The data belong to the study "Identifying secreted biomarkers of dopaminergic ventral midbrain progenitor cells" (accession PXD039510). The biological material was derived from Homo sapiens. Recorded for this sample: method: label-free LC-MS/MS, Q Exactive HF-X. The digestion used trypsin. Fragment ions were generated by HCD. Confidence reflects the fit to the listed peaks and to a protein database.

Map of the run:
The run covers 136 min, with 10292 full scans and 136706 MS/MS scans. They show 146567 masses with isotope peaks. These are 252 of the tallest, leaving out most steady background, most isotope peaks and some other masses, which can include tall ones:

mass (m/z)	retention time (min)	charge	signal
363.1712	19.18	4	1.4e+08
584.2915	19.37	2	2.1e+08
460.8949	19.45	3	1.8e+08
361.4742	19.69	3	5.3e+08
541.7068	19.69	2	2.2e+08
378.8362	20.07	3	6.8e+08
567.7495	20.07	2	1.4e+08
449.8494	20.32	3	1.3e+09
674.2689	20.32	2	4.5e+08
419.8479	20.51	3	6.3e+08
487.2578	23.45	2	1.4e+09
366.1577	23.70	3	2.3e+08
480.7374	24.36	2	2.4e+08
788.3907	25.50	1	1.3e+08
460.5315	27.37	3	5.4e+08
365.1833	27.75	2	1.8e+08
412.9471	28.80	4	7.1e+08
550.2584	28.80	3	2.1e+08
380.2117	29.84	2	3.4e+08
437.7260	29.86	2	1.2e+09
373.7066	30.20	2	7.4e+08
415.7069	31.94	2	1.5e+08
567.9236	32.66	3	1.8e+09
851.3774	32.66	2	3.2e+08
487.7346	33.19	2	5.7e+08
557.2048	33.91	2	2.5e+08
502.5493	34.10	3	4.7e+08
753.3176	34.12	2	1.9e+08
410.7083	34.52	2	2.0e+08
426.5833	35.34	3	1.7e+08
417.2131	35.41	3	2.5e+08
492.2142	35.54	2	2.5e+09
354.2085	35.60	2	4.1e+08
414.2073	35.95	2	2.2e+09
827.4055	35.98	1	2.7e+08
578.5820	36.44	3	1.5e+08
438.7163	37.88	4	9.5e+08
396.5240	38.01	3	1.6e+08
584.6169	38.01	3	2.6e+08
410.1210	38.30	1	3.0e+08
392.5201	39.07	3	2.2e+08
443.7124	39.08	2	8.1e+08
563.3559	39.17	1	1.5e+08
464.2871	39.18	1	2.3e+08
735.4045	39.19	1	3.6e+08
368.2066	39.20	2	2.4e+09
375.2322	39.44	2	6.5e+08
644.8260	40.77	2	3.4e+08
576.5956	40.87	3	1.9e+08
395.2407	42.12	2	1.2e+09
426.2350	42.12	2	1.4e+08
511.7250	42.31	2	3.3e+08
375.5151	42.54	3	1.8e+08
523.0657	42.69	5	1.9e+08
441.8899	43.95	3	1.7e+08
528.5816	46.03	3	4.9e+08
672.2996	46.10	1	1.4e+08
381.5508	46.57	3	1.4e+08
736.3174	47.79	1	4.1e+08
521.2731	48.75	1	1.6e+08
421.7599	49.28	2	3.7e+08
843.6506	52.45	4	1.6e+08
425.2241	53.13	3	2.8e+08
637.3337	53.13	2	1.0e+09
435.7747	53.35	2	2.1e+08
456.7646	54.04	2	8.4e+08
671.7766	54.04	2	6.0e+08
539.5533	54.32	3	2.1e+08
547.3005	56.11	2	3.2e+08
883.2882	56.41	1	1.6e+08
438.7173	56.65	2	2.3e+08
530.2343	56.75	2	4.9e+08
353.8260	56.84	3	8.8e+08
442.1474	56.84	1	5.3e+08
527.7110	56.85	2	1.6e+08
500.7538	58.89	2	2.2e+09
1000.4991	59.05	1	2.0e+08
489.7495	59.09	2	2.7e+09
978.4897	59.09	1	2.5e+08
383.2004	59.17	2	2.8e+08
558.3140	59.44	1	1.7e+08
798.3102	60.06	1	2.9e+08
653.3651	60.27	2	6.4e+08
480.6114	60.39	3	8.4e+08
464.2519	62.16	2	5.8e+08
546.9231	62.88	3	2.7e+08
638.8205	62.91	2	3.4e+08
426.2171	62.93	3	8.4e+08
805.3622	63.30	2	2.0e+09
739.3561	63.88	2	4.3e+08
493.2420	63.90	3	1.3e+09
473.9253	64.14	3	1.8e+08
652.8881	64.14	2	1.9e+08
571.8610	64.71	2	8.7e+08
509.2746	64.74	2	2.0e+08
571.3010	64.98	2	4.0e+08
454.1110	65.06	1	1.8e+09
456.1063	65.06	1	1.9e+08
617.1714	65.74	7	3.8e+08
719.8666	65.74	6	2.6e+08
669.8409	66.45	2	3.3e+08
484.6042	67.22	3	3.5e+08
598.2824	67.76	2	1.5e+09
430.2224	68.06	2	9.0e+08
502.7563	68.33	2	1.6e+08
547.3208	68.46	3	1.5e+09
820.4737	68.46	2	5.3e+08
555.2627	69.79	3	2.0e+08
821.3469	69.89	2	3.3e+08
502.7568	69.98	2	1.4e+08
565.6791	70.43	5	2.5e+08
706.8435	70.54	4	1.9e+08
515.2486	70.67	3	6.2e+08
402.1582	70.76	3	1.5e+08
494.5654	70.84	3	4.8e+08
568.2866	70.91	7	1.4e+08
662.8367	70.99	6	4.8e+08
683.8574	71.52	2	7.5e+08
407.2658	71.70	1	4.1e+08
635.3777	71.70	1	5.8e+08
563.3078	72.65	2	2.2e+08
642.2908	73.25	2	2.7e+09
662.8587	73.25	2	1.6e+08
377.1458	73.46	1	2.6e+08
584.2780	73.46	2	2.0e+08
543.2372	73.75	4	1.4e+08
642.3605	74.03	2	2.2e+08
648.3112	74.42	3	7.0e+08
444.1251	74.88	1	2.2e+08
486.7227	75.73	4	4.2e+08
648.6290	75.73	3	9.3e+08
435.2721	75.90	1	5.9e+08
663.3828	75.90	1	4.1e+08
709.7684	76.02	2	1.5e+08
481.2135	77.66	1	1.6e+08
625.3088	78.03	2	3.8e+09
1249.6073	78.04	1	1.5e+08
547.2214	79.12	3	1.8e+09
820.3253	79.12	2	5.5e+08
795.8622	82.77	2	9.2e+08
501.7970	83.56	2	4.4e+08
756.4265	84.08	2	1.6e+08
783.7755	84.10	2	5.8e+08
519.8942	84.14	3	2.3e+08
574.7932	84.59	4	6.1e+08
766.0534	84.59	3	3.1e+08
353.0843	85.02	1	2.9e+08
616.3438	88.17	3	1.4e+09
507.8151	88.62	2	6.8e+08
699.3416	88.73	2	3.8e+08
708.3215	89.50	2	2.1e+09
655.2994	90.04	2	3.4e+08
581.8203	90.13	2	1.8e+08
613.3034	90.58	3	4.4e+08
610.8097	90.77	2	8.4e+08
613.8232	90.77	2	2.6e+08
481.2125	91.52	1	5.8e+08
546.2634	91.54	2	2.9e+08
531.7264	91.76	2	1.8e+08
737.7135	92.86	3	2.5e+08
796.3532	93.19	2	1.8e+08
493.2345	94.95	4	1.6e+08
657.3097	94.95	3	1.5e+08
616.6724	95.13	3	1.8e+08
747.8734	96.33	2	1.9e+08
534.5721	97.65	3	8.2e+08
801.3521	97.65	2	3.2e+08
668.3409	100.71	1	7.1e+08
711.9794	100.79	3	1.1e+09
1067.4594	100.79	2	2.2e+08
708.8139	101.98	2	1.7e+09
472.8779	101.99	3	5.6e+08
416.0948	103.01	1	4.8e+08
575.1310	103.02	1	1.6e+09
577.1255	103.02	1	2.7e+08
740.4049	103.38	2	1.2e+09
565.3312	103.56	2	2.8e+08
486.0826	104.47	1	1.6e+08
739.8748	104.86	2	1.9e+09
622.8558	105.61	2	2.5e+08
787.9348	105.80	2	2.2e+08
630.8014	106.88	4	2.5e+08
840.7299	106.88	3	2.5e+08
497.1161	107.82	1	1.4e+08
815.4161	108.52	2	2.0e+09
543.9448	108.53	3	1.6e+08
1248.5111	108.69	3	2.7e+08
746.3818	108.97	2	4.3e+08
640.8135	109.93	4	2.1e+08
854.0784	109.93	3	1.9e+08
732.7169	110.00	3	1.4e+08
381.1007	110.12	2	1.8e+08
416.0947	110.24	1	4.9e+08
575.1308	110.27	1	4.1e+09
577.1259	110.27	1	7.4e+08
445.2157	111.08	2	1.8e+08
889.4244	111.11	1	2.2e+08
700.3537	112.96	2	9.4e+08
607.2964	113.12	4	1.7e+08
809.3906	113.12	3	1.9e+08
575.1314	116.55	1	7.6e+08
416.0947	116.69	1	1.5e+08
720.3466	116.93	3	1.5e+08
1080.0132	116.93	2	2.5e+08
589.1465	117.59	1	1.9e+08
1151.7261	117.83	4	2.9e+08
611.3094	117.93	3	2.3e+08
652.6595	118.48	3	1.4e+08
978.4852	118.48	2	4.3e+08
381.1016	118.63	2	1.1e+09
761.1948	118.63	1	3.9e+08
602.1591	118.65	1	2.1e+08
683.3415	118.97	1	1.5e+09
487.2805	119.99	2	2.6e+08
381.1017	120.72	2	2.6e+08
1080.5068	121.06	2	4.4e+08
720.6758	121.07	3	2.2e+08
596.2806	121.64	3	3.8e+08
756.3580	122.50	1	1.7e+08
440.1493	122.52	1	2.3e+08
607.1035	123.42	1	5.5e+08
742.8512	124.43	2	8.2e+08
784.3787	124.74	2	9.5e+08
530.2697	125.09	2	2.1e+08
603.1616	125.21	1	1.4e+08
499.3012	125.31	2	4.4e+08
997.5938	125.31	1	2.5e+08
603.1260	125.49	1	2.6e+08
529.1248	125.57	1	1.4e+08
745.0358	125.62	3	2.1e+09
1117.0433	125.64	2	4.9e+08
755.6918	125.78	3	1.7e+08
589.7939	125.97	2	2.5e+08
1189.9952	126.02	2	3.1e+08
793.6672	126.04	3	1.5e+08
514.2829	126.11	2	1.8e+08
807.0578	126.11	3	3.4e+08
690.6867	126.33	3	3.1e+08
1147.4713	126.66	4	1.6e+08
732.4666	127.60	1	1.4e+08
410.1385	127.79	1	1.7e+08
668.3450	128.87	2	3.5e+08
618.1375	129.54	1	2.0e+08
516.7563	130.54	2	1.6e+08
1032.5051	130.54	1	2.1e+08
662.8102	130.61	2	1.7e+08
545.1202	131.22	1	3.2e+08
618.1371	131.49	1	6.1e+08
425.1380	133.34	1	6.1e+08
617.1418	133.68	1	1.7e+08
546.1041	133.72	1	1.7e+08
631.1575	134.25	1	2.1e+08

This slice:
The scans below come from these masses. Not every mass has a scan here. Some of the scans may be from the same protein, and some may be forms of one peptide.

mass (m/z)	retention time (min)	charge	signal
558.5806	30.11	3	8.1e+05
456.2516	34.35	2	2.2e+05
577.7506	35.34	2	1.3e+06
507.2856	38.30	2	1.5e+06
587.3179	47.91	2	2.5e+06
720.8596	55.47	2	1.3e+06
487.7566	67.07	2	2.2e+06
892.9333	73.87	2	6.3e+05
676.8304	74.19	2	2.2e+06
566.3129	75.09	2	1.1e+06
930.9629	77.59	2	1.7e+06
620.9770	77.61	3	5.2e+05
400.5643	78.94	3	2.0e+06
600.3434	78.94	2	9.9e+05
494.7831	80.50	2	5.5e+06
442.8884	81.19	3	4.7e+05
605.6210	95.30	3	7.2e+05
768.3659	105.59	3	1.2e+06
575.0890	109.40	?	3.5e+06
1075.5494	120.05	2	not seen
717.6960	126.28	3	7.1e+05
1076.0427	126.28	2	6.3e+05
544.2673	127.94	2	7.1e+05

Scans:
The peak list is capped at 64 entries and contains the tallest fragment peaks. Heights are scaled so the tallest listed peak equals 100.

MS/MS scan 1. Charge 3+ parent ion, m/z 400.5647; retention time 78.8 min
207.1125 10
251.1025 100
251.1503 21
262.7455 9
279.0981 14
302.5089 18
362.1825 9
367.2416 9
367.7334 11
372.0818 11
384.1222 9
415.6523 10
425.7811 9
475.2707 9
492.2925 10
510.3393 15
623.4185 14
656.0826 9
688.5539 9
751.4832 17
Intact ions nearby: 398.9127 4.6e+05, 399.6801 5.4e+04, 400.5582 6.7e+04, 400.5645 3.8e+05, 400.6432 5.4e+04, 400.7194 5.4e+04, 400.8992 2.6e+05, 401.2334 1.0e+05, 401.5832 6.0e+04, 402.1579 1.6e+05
Peak labels:
251.1025 a(2)
251.1503 int. IH
279.0981 b(2)
367.7334 y(6)-NH3++
425.7811 y(7)++
492.2925 int. QIHI
510.3393 y(4)
623.4185 y(5)
751.4832 y(6)
Rank 1: DYAVQIHILK
ID confidence: 0.99

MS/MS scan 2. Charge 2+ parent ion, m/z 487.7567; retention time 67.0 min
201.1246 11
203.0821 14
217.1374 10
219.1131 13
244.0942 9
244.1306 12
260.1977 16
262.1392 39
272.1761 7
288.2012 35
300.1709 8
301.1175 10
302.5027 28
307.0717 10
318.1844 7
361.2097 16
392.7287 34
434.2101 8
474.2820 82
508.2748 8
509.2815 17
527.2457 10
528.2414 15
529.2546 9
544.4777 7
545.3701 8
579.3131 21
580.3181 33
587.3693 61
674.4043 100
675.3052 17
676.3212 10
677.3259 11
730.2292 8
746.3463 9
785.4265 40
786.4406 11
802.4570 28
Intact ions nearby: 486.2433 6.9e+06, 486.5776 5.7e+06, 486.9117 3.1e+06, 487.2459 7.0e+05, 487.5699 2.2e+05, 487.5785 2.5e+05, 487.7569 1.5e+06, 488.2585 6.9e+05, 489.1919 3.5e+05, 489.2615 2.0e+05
Peak labels:
201.1246 int. SL
244.0942 int. DQ
272.1761 int. LW-CO
288.2012 y(2)
300.1709 int. LW
301.1175 b(3)
392.7287 y(6)-H2O++
474.2820 y(3)
587.3693 y(4)
674.4043 y(5)
785.4265 y(6)-NH3
802.4570 y(6)
Rank 1: GDQSLWIR
ID confidence: 0.99

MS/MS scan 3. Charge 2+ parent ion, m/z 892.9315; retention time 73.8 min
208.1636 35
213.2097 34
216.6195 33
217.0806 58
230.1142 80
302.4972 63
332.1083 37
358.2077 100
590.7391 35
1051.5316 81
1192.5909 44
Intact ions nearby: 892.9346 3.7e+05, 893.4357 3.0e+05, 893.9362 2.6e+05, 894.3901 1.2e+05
Peak labels:
217.0806 b(2)
230.1142 y(2)
332.1083 b(3)
358.2077 y(3)
1051.5316 y(10)
Rank 1: SEDTTSLSYTATGLKPN
ID confidence: 0.90

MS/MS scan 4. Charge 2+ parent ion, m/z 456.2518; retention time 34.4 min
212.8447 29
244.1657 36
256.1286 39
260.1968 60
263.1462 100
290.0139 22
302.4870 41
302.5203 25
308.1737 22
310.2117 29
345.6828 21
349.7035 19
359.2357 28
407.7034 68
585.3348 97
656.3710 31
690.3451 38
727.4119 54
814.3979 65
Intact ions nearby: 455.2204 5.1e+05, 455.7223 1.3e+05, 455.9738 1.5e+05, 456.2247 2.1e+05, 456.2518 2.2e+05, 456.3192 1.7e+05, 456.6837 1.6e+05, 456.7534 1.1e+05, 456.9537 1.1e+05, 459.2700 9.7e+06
Peak labels:
256.1286 b(3)
359.2357 y(3)
585.3348 y(5)
656.3710 y(6)
727.4119 y(7)
Rank 1: SPAAPEALR
ID confidence: 0.99

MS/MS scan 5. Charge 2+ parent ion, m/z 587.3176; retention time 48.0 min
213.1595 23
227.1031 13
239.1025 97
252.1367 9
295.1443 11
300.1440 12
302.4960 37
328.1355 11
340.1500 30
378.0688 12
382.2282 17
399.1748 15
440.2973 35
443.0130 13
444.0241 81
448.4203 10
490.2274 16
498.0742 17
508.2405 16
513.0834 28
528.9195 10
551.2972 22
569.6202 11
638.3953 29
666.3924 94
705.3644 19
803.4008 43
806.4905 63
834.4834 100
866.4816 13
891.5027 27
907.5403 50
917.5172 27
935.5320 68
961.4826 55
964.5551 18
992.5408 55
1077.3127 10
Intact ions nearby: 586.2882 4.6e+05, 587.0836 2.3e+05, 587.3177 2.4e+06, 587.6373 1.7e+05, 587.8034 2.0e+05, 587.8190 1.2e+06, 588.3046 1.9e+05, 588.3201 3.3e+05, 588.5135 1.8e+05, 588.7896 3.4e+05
Peak labels:
213.1595 b(2)
227.1031 int. PE
239.1025 y(2)
340.1500 y(3)
382.2282 b(7)++
440.2973 b(4)
490.2274 y(5)-H2O
508.2405 y(5)
638.3953 a(6)
666.3924 b(6)
806.4905 a(8)
834.4834 b(8)
907.5403 a(9)
917.5172 b(9)-H2O
935.5320 b(9)
Rank 1: LVARPEPATGY
ID confidence: 0.99

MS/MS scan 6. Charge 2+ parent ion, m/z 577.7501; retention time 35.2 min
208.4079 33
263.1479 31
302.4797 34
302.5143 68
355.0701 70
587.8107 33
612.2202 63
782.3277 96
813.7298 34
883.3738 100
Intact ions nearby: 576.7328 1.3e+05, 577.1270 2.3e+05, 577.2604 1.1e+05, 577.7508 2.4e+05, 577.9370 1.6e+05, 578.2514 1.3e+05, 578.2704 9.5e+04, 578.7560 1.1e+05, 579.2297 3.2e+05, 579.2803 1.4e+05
Peak labels:
612.2202 y(4)
782.3277 y(6)
883.3738 y(7)
Rank 1: DGVTGITC[+119.0041]NR
ID confidence: 0.35

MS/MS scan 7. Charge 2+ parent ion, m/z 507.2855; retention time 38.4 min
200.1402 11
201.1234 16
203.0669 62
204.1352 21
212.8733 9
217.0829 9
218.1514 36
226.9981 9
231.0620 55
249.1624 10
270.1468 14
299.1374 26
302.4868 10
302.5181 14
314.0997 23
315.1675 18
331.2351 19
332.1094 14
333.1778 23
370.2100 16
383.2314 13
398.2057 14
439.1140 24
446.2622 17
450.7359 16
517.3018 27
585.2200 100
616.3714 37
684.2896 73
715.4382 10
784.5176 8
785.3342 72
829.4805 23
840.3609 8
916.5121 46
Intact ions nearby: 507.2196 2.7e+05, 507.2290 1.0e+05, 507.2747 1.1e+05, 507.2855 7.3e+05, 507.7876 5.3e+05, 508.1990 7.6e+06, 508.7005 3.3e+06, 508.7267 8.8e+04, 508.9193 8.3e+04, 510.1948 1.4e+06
Peak labels:
204.1352 y(2)
299.1374 b(3)
315.1675 y(3)-H2O
333.1778 y(3)
370.2100 a(4)
398.2057 b(4)
446.2622 y(4)
517.3018 y(5)
616.3714 y(6)
715.4382 y(7)
829.4805 y(8)
916.5121 y(9)
Rank 1: PSNVVAIEGK
ID confidence: 0.99

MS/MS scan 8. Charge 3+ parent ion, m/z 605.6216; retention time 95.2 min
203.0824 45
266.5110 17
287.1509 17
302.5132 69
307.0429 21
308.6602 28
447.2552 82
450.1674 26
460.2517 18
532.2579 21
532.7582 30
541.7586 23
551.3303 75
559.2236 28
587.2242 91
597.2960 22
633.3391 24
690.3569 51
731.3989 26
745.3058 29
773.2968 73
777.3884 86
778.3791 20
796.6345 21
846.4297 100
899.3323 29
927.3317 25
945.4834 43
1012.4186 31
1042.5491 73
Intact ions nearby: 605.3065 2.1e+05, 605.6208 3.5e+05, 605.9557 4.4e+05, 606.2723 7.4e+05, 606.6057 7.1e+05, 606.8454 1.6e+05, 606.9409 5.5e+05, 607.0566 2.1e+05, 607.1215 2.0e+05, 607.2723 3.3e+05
Peak labels:
559.2236 a(6)
587.2242 b(6)
731.3989 y(6)
745.3058 a(7)
773.2968 b(7)
846.4297 y(7)
945.4834 y(8)
1042.5491 y(9)
Rank 1: HGDGGYWPVDTNLIDR
ID confidence: 0.90

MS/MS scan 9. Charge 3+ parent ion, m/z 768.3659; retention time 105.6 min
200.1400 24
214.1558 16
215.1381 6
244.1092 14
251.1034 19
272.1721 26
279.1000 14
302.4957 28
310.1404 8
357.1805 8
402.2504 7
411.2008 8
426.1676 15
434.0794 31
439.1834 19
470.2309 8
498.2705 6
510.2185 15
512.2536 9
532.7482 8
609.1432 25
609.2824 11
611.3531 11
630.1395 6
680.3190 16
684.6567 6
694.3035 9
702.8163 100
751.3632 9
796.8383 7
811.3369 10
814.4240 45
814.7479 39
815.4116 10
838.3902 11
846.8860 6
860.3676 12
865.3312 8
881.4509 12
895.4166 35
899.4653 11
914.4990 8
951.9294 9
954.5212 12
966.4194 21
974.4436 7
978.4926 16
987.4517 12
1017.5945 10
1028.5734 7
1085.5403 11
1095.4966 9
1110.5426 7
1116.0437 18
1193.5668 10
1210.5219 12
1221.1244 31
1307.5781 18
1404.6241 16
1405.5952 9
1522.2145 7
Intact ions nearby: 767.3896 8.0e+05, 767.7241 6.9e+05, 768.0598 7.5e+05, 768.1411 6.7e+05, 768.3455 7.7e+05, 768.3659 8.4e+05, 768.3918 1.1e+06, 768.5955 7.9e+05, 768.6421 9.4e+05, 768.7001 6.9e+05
Peak labels:
214.1558 a(2)
310.1404 int. PPD
411.2008 b(3)-NH3
439.1834 int. PPDE
510.2185 y(3)
512.2536 b(4)-NH3
609.2824 y(4)
680.3190 y(5)
694.3035 y(13)-NH3++
702.8163 y(13)++
751.3632 y(6)
838.3902 y(7)
881.4509 b(7)-H2O
895.4166 y(8)
899.4653 b(7)
1095.4966 y(10)
1210.5219 y(11)
1307.5781 y(12)
1404.6241 y(13)
Rank 1: QIWTLEQPPDEAGSAAVC[+119.0041]LR
ID confidence: 0.85

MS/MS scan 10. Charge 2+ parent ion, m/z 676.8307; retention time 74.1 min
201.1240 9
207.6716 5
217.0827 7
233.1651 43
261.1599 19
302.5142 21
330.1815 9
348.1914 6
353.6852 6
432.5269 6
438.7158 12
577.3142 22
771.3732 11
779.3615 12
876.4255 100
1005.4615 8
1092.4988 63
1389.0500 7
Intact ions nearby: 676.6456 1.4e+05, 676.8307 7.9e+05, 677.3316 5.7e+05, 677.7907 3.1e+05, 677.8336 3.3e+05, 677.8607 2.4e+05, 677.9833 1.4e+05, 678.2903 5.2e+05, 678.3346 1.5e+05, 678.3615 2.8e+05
Peak labels:
201.1240 int. LS
217.0827 int. SE
233.1651 a(2)
261.1599 b(2)
330.1815 b(3)-H2O
348.1914 b(3)
438.7158 y(8)++
577.3142 y(5)
876.4255 y(8)
1005.4615 y(9)
1092.4988 y(10)
Rank 1: FLSEPSDAVTMR
ID confidence: 0.90

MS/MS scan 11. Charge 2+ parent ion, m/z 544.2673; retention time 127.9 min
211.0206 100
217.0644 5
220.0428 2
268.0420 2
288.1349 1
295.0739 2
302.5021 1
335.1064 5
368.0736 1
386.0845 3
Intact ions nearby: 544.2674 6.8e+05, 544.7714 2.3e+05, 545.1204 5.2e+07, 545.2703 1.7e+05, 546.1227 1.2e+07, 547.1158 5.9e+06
Peak labels: no assignments
Rank 1: no reliable match

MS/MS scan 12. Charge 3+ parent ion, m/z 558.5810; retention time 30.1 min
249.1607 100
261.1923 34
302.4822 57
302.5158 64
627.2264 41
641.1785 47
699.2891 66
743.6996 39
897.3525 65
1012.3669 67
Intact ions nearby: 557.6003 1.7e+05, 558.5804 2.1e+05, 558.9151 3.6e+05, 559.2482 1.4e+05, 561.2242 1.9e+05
Peak labels:
249.1607 a(2)
627.2264 y(4)
699.2891 y(12)++
897.3525 y(7)
1012.3669 y(8)
Rank 1: YLAADKDGNVTC[+119.0041]ER
ID confidence: 0.35

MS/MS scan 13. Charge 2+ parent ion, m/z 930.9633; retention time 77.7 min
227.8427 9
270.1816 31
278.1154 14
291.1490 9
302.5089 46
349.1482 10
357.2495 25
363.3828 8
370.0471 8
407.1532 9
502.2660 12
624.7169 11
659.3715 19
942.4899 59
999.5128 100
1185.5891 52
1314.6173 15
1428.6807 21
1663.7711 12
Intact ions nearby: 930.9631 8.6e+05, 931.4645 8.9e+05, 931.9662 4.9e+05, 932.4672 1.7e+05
Peak labels:
270.1816 b(3)
278.1154 int. YN
349.1482 int. AYN
357.2495 y(3)
407.1532 int. YNE
659.3715 y(6)
942.4899 y(9)
999.5128 y(10)
1185.5891 y(11)
1428.6807 y(13)
Rank 1: VVAYNEWGPGESSQPIK
ID confidence: 0.99

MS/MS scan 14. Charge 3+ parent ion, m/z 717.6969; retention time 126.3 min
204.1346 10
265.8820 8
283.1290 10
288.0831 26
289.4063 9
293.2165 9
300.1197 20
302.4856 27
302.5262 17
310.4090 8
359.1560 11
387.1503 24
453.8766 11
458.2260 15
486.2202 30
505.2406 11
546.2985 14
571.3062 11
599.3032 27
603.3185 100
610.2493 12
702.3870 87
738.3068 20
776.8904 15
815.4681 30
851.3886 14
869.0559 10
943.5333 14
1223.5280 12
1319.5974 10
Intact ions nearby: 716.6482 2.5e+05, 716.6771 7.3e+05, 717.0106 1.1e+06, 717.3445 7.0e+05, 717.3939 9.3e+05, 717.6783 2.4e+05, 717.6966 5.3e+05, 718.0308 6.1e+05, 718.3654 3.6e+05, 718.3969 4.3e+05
Peak labels:
288.0831 b(3)
300.1197 int. PSD
359.1560 a(4)
387.1503 b(4)
458.2260 a(5)
486.2202 b(5)
546.2985 y(5)
571.3062 a(6)
599.3032 b(6)
603.3185 y(6)
610.2493 int. PSDYF
702.3870 y(7)
738.3068 int. PSDYFQ
776.8904 y(14)++
815.4681 y(8)
943.5333 y(9)
Rank 1: N[+0.9840]GDVVIPSDYFQIVGGSNLR
ID confidence: 0.85

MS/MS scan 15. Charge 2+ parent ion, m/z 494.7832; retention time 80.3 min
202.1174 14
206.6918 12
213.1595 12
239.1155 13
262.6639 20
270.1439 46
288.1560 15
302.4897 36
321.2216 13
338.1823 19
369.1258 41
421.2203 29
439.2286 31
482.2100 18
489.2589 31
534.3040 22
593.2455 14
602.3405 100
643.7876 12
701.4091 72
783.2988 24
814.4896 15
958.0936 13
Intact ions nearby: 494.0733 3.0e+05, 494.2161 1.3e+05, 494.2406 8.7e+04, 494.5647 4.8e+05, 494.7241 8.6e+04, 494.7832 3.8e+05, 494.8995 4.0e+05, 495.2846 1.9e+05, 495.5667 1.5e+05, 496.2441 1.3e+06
Peak labels:
213.1595 int. LV
270.1439 b(3)-H2O
288.1560 b(3)
489.2589 y(3)
602.3405 y(4)
701.4091 y(5)
814.4896 y(6)
Rank 1: SSLVIQWR
ID confidence: 0.99

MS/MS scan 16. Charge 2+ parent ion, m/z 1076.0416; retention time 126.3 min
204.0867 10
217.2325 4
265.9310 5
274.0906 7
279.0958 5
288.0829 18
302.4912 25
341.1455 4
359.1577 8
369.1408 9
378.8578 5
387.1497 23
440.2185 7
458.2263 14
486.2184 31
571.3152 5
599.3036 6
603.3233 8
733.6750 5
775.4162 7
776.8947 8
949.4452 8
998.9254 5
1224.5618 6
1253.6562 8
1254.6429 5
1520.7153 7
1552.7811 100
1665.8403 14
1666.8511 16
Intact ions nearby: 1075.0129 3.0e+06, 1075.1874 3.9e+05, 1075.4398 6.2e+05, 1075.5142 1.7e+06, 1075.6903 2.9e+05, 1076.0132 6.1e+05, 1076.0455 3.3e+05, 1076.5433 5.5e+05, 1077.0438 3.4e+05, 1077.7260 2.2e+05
The same neutral mass as scan 14, in a different charge state and at about the same time. The peaks in common include that scan's b(3), b(4), b(5), b(6), y(6) and y(14)++.
Peak labels:
279.0958 int. DY
288.0829 b(3)
359.1577 a(4)
369.1408 b(4)-H2O
387.1497 b(4)
458.2263 a(5)
486.2184 b(5)
599.3036 b(6)
603.3233 y(6)
776.8947 y(14)++
1253.6562 y(11)
1552.7811 y(14)
1665.8403 y(15)
1666.8511 y(15) isotope
Rank 1: N[+0.9840]GDVVIPSDYFQIVGGSNLR
ID confidence: 0.85

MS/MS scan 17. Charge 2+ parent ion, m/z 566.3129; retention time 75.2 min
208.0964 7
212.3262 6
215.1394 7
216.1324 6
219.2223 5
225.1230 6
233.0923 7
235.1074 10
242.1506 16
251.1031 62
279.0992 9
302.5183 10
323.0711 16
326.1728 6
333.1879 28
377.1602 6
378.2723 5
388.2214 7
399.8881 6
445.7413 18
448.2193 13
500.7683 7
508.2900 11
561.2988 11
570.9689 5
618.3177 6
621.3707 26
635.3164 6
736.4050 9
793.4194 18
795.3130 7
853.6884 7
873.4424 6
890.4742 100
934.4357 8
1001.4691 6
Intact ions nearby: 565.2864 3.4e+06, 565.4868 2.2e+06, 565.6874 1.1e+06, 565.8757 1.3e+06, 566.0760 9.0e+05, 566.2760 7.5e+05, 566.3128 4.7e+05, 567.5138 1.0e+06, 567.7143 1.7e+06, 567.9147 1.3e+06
Peak labels:
225.1230 b(2)-NH3
242.1506 b(2)
445.7413 y(8)++
500.7683 y(9)-H2O++
508.2900 y(4)
621.3707 y(5)
736.4050 y(6)
793.4194 y(7)
873.4424 y(8)-NH3
890.4742 y(8)
Rank 1: LQPGDIGIYR
ID confidence: 0.99

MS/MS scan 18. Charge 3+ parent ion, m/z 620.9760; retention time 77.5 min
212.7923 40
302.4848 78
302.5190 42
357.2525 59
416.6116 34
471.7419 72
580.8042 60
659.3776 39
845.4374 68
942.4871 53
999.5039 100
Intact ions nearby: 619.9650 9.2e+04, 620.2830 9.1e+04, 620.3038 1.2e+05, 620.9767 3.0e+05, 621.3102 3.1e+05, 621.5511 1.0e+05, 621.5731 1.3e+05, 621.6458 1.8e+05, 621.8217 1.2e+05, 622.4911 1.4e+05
Same neutral mass as scan 13, in a different charge state and at about the same time. Shared peaks include that scan's y(3), y(6), y(9) and y(10).
Peak labels:
357.2525 y(3)
471.7419 y(9)++
659.3776 y(6)
845.4374 y(8)
942.4871 y(9)
999.5039 y(10)
Rank 1: VVAYNEWGPGESSQPIK
ID confidence: 0.90

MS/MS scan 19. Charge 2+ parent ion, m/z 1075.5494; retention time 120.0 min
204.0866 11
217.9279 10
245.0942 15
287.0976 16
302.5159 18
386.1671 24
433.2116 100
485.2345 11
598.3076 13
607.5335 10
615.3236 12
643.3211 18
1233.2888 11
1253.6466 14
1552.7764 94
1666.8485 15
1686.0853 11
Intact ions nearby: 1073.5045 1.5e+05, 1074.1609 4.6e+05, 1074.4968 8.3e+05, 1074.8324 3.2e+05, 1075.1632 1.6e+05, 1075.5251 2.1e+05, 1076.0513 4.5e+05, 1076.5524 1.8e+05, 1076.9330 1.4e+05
Relative to scan 16, the neutral mass is about 0.98 Da lighter. Shared peaks include that scan's y(11) and y(14). Shifted by that mass: that scan's b(3) to 287.0976, b(4) to 386.1671, b(5) to 485.2345, b(6) to 598.3076.
Peak labels:
287.0976 b(3)
386.1671 b(4)
485.2345 b(5)
598.3076 b(6)
1253.6466 y(11)
1552.7764 y(14)
Rank 1: NGDVVIPSDYFQIVGGSNLR
ID confidence: 0.90

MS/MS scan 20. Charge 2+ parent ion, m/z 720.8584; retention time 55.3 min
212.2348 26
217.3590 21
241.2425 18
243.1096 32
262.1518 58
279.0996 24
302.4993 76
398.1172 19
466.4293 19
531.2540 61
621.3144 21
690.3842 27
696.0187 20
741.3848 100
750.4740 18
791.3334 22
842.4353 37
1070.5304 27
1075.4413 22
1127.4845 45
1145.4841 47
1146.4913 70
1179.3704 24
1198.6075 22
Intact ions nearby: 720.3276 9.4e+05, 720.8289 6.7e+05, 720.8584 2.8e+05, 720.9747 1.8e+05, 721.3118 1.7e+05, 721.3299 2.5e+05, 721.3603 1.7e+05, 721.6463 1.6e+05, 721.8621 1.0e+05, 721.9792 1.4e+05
Peak labels:
243.1096 b(2)
262.1518 y(2)
531.2540 y(5)
741.3848 y(7)
842.4353 y(8)
1198.6075 y(11)
Rank 1: NQQDLTPIPGDSR
ID confidence: 0.99

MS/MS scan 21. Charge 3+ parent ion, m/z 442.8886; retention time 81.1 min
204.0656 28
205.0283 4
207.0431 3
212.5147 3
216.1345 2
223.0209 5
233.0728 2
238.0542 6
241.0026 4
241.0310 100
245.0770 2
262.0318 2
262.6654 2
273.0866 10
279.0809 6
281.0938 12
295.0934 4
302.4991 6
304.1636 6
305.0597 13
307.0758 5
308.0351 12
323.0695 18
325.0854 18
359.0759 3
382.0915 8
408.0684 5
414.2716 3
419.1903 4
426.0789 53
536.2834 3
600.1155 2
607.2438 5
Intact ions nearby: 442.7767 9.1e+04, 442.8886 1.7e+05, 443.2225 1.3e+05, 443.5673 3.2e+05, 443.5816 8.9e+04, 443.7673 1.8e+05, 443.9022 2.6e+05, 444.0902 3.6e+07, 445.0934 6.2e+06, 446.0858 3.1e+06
Peak labels:
304.1636 y(2)
419.1903 y(3)
536.2834 b(5)
607.2438 y(5)
Rank 1: DGIHLALGMDER
ID confidence: 0.90

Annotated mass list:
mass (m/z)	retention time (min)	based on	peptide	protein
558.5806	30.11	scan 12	YLAADKDGNVTC[+119.0041]ER (only a guess)	FSCN1, if the peptide is right
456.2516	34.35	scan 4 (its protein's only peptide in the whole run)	SPAAPEALR	CPAMD8 (rests on one peptide)
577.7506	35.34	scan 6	DGVTGITC[+119.0041]NR (only a guess)	NTN1 (or a close relative), if the peptide is right
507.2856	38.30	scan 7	PSNVVAIEGK	DCC
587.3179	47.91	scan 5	LVARPEPATGY	FSCN1
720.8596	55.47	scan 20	NQQDLTPIPGDSR	DCC
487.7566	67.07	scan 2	GDQSLWIR	NTN1
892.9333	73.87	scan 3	SEDTTSLSYTATGLKPN	DCC
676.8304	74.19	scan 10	FLSEPSDAVTMR	DCC
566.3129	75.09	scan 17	LQPGDIGIYR	DCC
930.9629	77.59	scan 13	VVAYNEWGPGESSQPIK	DCC
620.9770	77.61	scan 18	VVAYNEWGPGESSQPIK	DCC
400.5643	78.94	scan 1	DYAVQIHILK	NTN1
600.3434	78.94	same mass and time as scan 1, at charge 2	DYAVQIHILK	NTN1
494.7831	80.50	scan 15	SSLVIQWR	NTN1
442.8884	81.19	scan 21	DGIHLALGMDER	DCC
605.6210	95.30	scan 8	HGDGGYWPVDTNLIDR	DCC
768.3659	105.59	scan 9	QIWTLEQPPDEAGSAAVC[+119.0041]LR	FSCN1
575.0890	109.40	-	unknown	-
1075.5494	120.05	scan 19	NGDVVIPSDYFQIVGGSNLR	DCC
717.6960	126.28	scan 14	N[+0.9840]GDVVIPSDYFQIVGGSNLR	DCC
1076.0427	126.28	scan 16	N[+0.9840]GDVVIPSDYFQIVGGSNLR	DCC
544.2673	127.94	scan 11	unknown	-

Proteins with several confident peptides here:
- Scans 1, 2 and 15: 3 peptides of Netrin-1 (NTN1, O95631). These scans cover residues 494-503, 531-538 and 575-582 of its 604 residues. Scan 6 may belong here too.
- Scans 3, 7, 8, 10, 13, 14, 16, 17, 18, 19, 20 and 21: 9 peptides of Netrin receptor DCC (DCC, P43146). These scans cover residues 42-53, 77-88, 176-188, 202-211, 246-255, 367-386, 502-518, 897-913 and 1057-1072 of its 1447 residues.
- Scans 5 and 9: 2 peptides of Fascin (FSCN1, Q16658). These scans cover residues 44-63 and 202-212 of its 493 residues. Scan 12 may belong here too.